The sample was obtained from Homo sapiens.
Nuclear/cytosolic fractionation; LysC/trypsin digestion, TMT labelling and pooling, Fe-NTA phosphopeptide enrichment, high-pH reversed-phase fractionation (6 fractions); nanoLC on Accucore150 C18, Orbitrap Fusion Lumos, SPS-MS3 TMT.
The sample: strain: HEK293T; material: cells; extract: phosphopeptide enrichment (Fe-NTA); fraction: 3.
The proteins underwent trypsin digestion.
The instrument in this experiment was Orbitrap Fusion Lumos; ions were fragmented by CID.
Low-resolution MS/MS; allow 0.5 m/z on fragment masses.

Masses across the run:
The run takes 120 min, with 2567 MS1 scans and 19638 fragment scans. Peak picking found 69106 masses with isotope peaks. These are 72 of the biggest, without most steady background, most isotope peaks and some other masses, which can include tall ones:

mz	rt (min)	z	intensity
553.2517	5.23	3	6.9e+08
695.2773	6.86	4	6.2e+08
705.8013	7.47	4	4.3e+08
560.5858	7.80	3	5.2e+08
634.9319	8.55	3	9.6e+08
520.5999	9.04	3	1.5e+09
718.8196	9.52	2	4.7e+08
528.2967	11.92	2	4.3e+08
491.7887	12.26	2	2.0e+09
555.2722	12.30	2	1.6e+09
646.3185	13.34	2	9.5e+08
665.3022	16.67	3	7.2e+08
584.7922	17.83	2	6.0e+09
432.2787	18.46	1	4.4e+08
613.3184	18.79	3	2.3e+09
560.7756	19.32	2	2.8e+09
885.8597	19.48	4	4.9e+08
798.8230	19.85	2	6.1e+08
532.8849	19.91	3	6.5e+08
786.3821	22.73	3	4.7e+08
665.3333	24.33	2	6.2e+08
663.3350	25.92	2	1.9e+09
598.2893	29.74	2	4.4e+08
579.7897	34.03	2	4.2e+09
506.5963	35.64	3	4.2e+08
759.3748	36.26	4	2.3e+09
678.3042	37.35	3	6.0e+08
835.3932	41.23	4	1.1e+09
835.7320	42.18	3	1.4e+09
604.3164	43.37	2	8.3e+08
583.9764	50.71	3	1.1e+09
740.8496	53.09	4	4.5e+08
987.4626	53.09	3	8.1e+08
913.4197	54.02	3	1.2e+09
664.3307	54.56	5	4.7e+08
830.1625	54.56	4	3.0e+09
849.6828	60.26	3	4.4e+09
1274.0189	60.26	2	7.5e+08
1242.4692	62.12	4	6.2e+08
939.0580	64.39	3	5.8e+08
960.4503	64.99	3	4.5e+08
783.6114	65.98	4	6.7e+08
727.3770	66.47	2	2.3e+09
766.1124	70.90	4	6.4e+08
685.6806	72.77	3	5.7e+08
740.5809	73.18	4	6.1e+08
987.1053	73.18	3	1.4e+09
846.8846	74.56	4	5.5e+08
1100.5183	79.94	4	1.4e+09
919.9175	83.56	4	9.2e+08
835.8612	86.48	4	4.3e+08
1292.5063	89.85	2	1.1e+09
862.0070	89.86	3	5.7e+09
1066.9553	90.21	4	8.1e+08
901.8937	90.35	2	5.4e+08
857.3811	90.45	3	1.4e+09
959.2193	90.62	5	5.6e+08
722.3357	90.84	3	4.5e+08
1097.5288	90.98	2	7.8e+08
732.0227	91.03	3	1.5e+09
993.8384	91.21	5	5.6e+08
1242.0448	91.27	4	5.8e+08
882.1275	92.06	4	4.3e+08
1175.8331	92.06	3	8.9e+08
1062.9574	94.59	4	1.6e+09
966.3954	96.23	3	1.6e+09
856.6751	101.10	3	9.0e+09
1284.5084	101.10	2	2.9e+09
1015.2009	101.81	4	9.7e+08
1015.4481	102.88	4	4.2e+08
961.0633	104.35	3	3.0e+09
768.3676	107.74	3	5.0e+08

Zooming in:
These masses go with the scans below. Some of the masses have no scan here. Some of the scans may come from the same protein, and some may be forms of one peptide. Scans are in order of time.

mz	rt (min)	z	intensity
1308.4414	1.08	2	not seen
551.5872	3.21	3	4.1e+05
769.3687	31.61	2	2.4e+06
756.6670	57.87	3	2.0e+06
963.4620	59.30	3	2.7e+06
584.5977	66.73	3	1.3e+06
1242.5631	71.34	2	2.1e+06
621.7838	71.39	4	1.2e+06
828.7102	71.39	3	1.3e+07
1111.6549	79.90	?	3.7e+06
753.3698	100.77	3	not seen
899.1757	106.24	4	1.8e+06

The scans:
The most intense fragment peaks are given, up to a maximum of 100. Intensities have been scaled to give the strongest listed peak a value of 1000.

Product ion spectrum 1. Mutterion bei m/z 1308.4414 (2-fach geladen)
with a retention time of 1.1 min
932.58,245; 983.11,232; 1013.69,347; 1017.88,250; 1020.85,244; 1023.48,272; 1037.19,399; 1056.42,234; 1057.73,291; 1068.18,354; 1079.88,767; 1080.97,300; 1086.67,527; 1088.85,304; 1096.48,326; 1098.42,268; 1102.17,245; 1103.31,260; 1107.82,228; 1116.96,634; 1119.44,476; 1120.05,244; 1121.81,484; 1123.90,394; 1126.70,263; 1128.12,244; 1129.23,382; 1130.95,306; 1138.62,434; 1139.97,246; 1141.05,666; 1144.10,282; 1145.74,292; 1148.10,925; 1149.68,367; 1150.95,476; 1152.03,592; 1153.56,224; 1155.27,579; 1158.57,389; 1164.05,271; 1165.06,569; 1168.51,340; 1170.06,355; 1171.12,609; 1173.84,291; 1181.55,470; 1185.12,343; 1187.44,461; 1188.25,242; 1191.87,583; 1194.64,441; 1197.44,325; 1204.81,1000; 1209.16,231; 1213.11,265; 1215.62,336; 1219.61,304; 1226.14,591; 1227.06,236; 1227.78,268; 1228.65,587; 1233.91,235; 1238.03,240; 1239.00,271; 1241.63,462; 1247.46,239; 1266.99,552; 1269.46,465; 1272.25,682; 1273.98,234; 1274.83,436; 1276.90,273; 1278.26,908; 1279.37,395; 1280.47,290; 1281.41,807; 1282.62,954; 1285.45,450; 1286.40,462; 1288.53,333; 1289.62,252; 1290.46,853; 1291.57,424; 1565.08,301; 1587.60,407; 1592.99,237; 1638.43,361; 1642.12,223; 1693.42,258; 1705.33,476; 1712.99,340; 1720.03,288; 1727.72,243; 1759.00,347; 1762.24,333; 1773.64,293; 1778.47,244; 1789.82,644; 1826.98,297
Rank 1: no confident match

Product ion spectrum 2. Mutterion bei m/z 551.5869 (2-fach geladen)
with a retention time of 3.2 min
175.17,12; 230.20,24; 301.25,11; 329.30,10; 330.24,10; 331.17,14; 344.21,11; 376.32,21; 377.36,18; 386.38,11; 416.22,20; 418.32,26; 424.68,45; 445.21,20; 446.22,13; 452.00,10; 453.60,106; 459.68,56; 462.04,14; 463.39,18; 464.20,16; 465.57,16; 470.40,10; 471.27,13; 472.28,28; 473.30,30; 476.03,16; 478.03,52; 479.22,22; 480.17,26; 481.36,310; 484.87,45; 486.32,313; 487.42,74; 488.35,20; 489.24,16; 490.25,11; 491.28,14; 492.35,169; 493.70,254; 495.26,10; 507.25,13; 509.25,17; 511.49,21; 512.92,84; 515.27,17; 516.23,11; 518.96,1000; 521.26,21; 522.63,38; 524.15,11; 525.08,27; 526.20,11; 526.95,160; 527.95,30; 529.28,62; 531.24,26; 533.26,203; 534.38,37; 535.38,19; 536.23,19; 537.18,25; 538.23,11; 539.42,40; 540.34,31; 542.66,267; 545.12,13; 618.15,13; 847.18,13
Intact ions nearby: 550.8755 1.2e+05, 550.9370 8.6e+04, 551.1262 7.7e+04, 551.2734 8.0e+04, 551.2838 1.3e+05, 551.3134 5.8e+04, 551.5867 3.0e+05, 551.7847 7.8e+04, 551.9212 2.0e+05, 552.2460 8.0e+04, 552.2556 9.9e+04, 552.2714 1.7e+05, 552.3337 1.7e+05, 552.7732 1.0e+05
Rank 1: no confident match

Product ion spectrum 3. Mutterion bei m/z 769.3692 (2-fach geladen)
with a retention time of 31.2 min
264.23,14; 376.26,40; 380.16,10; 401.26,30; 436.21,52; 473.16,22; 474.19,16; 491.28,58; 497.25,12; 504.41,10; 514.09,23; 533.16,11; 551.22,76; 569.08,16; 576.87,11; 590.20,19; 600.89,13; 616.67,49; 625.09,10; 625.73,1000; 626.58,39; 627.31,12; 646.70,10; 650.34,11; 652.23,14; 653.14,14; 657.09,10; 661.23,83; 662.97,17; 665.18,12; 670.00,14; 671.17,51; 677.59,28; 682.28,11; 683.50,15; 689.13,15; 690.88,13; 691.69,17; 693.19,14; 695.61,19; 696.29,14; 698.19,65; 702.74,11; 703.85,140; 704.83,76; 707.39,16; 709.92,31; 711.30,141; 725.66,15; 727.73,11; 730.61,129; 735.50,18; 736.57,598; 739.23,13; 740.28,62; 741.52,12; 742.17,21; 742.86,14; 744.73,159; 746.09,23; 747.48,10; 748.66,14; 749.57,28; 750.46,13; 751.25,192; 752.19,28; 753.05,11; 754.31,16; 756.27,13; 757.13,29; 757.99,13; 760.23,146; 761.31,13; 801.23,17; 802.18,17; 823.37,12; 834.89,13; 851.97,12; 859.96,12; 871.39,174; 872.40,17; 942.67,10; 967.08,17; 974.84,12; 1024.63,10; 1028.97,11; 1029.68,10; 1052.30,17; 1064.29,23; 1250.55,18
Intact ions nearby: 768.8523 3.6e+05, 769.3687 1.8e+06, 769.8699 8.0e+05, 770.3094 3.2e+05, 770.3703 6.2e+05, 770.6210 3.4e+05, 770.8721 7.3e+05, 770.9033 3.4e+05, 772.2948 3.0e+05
Rank 1: [+42.0106]-SSAPTT[+79.9663]PPSVDK[+229.1629]
Match probability: 75%
Alternative assignments: [+42.0106]-SSAPT[+79.9663]TPPSVDK[+229.1629], probability 25%
Peak identities, taking the likeliest candidate:
- y9 2+, 625.73
- y6, 871.39
- p-H2O 2+, 760.23
- y10 2+, 661.23
- y2, 491.28
- y6 2+, 436.21
- y1, 376.26
- y4, 677.59
- b11-H3PO4, 1064.29
- b7-H2O, 746.09
- y2-H2O, 473.16
- y6 iso1, 872.40

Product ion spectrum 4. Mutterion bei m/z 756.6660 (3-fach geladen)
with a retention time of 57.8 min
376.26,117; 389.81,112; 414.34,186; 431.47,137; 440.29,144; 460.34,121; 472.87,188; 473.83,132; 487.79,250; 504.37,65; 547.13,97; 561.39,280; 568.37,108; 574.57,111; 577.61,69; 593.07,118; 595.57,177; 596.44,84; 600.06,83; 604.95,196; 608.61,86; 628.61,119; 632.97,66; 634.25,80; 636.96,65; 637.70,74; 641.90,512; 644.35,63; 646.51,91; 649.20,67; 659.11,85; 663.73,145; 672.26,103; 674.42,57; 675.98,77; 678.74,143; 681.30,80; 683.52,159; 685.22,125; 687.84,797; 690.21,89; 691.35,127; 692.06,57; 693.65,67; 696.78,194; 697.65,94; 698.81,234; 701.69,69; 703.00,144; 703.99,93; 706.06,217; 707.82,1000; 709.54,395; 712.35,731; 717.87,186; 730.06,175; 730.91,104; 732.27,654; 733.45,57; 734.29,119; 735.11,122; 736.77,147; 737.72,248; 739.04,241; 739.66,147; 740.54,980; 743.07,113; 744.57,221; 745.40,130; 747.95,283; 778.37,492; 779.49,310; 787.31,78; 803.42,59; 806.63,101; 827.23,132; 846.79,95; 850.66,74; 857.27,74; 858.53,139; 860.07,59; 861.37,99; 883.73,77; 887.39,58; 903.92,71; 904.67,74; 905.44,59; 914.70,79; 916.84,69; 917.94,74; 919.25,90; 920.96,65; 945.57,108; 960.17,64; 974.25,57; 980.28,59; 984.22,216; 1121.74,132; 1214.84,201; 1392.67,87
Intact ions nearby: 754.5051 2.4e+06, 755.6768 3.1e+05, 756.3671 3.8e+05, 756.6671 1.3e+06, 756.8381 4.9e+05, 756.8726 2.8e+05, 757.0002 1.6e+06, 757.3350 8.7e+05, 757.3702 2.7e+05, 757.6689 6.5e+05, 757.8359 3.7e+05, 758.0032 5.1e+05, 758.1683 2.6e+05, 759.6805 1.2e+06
Rank 1: [+229.1629]-DDHDDFFSTT[+79.9663]PLQHQR
Match probability: 65%
Alternative assignments: [+229.1629]-DDHDDFFS[+79.9663]TTPLQHQR, probability 25%; [+229.1629]-DDHDDFFST[+79.9663]TPLQHQR, probability 5%
Peak identities, taking the likeliest candidate:
- b4, 712.35
- y15 3+, 641.90
- y6, 778.37
- y6 iso1, 779.49
- b7 2+, 561.39
- b6 2+, 487.79
- b8 2+, 604.95
- b10-H3PO4 2+, 696.78
- b5 2+, 414.34
- y12-H3PO4 2+, 730.06
- y3, 440.29
- b5, 827.23
- b2, 460.34
- y6 2+, 389.81
- y9 2+, 574.57
- y4, 568.37
- y7-H3PO4, 861.37
- b9-H2O 2+, 646.51
- b10-H3PO4, 1392.67
- y5, 681.30
- y13-H3PO4 2+, 787.31

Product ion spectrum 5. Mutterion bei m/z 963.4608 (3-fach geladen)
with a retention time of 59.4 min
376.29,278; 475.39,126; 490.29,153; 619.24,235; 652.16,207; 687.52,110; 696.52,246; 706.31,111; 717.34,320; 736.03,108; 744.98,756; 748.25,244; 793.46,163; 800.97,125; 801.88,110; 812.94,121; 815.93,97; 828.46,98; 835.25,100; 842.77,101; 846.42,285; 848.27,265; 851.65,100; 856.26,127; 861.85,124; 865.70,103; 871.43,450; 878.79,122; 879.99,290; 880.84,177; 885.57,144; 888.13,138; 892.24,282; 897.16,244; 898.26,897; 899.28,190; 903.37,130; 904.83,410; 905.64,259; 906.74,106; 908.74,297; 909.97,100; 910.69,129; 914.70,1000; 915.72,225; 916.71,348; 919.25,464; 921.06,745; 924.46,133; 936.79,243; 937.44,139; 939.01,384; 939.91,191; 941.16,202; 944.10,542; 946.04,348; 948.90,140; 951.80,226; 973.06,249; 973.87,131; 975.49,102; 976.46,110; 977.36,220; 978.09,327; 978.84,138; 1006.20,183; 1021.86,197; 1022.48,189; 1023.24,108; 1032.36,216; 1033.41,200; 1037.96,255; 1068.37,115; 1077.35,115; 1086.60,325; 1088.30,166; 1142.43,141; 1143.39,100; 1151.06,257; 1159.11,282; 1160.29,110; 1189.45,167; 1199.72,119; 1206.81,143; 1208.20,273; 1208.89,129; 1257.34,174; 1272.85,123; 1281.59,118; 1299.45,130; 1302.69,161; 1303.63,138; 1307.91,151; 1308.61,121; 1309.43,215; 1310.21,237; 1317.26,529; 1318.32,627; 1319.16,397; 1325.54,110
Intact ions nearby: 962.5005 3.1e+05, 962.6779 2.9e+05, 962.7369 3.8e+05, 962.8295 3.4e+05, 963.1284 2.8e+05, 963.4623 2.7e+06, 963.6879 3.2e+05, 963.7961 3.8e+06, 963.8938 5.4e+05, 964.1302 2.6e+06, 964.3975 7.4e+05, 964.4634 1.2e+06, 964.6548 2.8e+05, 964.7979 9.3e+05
Rank 1: [+229.1629]-MEEESQS[+79.9663]QGRDLTLEENQVK[+229.1629]
Match probability: 80%
Alternative assignments: [+229.1629]-MEEES[+79.9663]QSQGRDLTLEENQVK[+229.1629], probability 20%
Peak identities, taking the likeliest candidate:
- y14-H3PO4 2+, 914.70
- b11-H3PO4 2+, 744.98
- b16 2+, 1086.60
- y4, 717.34
- y13 2+, 879.99
- y5, 846.42
- y1, 376.29
- b15-H3PO4 2+, 973.06
- b4, 748.25
- b3, 619.24
- b7-H3PO4, 1032.36
- b19 2+, 1257.34
- y8, 1189.45
- y9, 1302.69
- b2, 490.29
- y9 iso1, 1303.63
- y2, 475.39
- b10-H3PO4 2+, 687.52
- y6, 975.49
- b5, 835.25
- y5-H2O, 828.46
- y12 2+, 815.93

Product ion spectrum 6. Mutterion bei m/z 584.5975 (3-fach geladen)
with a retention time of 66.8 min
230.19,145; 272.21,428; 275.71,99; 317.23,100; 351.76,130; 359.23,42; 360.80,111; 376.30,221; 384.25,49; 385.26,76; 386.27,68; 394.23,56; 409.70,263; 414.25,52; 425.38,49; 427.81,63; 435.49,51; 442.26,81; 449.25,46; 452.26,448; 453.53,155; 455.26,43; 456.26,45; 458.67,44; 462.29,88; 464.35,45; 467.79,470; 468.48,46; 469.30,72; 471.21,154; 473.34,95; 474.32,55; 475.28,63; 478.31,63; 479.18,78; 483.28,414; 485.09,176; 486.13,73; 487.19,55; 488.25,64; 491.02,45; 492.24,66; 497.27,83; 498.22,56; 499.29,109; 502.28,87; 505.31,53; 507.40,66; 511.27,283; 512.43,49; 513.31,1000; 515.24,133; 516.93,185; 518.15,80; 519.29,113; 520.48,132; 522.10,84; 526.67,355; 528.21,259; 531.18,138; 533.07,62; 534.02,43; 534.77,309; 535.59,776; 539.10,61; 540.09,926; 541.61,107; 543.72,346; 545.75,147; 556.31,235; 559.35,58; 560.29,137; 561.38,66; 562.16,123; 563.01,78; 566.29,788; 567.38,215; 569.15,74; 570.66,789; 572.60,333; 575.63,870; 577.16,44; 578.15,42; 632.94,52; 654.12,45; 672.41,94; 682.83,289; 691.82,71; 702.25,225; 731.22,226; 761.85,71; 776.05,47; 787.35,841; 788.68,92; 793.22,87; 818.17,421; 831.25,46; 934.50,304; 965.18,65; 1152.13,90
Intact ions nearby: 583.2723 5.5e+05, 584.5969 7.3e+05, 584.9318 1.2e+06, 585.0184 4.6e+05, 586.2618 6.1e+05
Rank 1: [+229.1629]-LVETDFST[+79.9663]PT[+79.9663]PR
Match probability: 98%
Peak identities:
- b5, 787.35
- b6 2+, 467.79
- y4-H3PO4, 452.26
- y2, 272.21
- y6, 818.17
- y7 2+, 483.28
- b6, 934.50
- b7 2+, 511.27
- y6 2+, 409.70
- y5, 731.22
- y6-H3PO4 2+, 360.80
- y5-H3PO4 2+, 317.23
- y4 2+, 275.71
- b4, 672.41
- b7-H2O 2+, 502.28
- b2, 442.26
- b10-H3PO4 2+, 691.82
- y7, 965.18
- a2, 414.25

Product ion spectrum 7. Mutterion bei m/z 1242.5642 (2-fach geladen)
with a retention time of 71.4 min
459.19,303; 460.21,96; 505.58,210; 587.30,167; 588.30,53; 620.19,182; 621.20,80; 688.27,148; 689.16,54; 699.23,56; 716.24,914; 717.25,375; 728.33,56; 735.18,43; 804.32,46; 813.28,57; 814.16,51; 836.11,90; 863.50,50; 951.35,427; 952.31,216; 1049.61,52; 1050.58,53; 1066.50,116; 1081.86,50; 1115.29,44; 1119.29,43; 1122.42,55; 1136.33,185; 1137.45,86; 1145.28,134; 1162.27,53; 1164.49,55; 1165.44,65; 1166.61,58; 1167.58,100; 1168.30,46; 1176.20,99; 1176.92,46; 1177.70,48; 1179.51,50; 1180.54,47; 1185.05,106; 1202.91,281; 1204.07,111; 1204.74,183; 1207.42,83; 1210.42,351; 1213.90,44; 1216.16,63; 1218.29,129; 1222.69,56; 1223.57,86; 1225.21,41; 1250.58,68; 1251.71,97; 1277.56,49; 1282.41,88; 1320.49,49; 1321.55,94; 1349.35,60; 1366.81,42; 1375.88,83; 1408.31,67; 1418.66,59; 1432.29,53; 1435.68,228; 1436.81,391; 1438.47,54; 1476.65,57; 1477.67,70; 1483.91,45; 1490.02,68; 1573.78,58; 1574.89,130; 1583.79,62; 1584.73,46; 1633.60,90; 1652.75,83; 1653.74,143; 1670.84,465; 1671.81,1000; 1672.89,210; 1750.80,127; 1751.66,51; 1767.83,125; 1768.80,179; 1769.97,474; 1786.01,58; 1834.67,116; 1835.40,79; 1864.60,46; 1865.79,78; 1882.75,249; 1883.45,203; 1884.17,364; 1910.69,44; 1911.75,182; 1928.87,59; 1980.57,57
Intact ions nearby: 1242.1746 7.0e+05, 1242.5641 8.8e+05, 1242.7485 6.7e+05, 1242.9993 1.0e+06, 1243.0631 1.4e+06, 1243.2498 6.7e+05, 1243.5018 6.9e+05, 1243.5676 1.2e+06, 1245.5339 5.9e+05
Rank 1: [+229.1629]-NDQEPPPEALDFS[+79.9663]DDEK[+229.1629]
Match probability: 99%
Peak identities:
- y12, 1671.81
- b4, 716.24
- y13-H3PO4, 1670.84
- y6-H3PO4, 951.35
- b4 iso1, 717.25
- b2, 459.19
- b11, 1435.68
- y6-H3PO4 iso1, 952.31
- y12 iso1, 1672.89
- b8, 1136.33
- y3, 620.19
- y13, 1768.80
- b3, 587.30
- a4, 688.27
- y12-H2O, 1653.74
- y11, 1574.89
- y13-H2O, 1750.80
- y7-H3PO4, 1066.50
- b2 iso1, 460.21
- b8 iso1, 1137.45
- b9, 1207.42
- y3 iso1, 621.20
- y10, 1477.67
- y9-H3PO4, 1250.58
- b11-NH3, 1418.66
- y12-H3PO4, 1573.78
- b5, 813.28
- y11-H3PO4, 1476.65
- b4-NH3, 699.23
- y7, 1164.49
- b3 iso1, 588.30
- y6, 1049.61
- b10, 1320.49
- y8, 1277.56
- y5-H3PO4, 804.32
- b14, 1864.60
- y4, 735.18

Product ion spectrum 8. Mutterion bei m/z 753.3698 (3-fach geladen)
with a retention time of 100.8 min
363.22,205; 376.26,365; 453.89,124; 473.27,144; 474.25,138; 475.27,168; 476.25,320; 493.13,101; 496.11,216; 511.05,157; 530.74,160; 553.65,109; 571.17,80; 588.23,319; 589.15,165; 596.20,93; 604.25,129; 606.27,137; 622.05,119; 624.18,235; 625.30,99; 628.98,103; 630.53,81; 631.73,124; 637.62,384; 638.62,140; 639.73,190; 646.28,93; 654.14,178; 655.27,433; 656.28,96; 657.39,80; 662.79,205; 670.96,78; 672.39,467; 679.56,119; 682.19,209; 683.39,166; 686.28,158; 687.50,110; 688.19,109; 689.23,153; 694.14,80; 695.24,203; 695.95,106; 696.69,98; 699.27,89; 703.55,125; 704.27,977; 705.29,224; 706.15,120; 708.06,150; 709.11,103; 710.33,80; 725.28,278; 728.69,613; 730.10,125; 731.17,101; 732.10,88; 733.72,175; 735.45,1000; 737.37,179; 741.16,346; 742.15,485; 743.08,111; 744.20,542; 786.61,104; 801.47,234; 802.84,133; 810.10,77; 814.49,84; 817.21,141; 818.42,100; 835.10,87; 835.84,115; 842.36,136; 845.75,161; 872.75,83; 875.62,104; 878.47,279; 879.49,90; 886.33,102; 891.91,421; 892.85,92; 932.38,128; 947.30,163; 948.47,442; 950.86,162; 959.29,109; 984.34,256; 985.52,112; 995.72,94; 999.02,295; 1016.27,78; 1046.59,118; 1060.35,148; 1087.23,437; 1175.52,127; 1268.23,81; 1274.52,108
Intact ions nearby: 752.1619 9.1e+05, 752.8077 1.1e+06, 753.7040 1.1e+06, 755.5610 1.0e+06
Rank 1: [+229.1629]-QETTEELDVS[+79.9663]IDILTSR
Match probability: 99%
Peak identities:
- y6, 704.27
- b11-H3PO4 2+, 728.69
- b14 2+, 948.47
- b13 2+, 891.91
- b9 2+, 637.62
- y4, 476.25
- b3 or b8 2+, 588.23
- b15 2+, 999.02
- y8, 984.34
- y6 iso1, 705.29
- y3, 363.22
- b6, 947.30
- y16 2+, 950.86
- b4, 689.23
- b7, 1060.35
- y7, 817.21
- b8, 1175.52
- y14 2+ or b12 2+, 835.84
- y8 iso1, 985.52
- b9, 1274.52
- y15 2+ or y8-H3PO4, 886.33

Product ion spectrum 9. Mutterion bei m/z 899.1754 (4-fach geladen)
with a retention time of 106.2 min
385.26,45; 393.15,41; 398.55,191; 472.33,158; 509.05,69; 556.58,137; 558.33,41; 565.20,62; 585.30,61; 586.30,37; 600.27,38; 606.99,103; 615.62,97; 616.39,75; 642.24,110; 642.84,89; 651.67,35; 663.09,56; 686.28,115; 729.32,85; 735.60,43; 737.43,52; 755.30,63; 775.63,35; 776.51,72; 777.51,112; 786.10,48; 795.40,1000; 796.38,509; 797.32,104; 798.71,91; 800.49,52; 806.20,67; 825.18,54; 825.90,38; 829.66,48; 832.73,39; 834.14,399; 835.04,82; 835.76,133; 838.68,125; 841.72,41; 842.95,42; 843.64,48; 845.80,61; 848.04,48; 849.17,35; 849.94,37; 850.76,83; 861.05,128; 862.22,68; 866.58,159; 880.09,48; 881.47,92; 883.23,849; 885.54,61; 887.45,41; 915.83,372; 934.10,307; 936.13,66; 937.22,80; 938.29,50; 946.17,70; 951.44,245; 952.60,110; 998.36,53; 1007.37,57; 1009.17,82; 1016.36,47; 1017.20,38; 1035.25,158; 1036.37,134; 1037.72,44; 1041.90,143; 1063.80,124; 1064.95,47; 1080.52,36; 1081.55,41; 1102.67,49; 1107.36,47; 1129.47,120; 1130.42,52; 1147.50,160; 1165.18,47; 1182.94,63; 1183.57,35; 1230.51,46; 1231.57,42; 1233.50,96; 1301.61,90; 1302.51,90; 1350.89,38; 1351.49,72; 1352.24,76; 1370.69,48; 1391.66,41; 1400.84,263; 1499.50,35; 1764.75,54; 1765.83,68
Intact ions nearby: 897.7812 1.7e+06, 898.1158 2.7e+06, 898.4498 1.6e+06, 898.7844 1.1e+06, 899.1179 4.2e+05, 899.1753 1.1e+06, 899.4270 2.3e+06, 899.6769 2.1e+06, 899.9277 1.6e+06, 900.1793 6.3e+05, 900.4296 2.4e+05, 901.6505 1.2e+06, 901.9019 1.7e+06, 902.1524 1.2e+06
Rank 1: [+229.1629]-AEGIEGETLTAS[+79.9663]PQAPGS[+79.9663]PEDSEGVPLISLPR
Match probability: 90%
Alternative assignments: [+229.1629]-AEGIEGETLTAS[+79.9663]PQAPGSPEDS[+79.9663]EGVPLISLPR, probability 5%
Peak identities, taking the likeliest candidate:
- y7, 795.40
- b15 2+, 883.23
- y7 iso1, 796.38
- y17 2+, 915.83
- y9, 951.44
- y7 2+, 398.55
- b20-H2O 2+ or y21 2+, 1147.50
- y17-H3PO4 2+ or y16 2+, 866.58
- y4, 472.33
- y20 2+, 1063.80
- b9, 1129.47
- y7-H2O, 777.51
- y9 iso1, 952.60
- y23 2+, 1233.50
- b11 or b24-H3PO4 2+, 1301.61
- b5, 729.32
- b15 iso1, 1765.83
- y5, 585.30
- b15, 1764.75
- b8-H2O, 998.36
- b9 iso1, 1130.42
- b12-H3PO4, 1370.69
- b21-H3PO4 2+, 1165.18
- b8, 1016.36
- b10, 1230.51
- y3, 385.26
- b10 iso1, 1231.57
- b8 iso1, 1017.20
- b4, 600.27
- y10, 1080.52

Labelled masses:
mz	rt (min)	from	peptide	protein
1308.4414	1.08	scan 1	not assigned	-
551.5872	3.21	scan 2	not assigned	-
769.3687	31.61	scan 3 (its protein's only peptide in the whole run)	[+42.0106]-SSAPTT[+79.9663]PPSVDK[+229.1629] (site uncertain)	PPP2R5E (rests on one peptide)
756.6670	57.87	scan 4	[+229.1629]-DDHDDFFSTT[+79.9663]PLQHQR (site uncertain)	MIS18BP1
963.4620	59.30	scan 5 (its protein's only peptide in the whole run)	[+229.1629]-MEEESQS[+79.9663]QGRDLTLEENQVK[+229.1629] (site uncertain)	SMC1A (rests on one peptide)
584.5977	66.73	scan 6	[+229.1629]-LVETDFST[+79.9663]PT[+79.9663]PR	MIS18BP1
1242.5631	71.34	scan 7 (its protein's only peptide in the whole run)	[+229.1629]-NDQEPPPEALDFS[+79.9663]DDEK[+229.1629]	NAF1 (rests on one peptide)
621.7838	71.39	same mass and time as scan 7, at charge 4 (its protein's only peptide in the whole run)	[+229.1629]-NDQEPPPEALDFS[+79.9663]DDEK[+229.1629]	NAF1 (rests on one peptide)
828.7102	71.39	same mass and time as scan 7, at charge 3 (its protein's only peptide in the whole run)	[+229.1629]-NDQEPPPEALDFS[+79.9663]DDEK[+229.1629]	NAF1 (rests on one peptide)
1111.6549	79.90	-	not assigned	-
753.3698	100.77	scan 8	[+229.1629]-QETTEELDVS[+79.9663]IDILTSR	MIS18BP1
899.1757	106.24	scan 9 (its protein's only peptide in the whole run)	[+229.1629]-AEGIEGETLTAS[+79.9663]PQAPGS[+79.9663]PEDSEGVPLISLPR (site uncertain)	SZT2 (rests on one peptide)

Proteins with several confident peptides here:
- Scans 4, 6 and 8: 3 peptides of Mis18-binding protein 1 (MIS18BP1, Q6P0N0). These scans cover residues 613-629, 984-999 and 1080-1091 of its 1132 residues.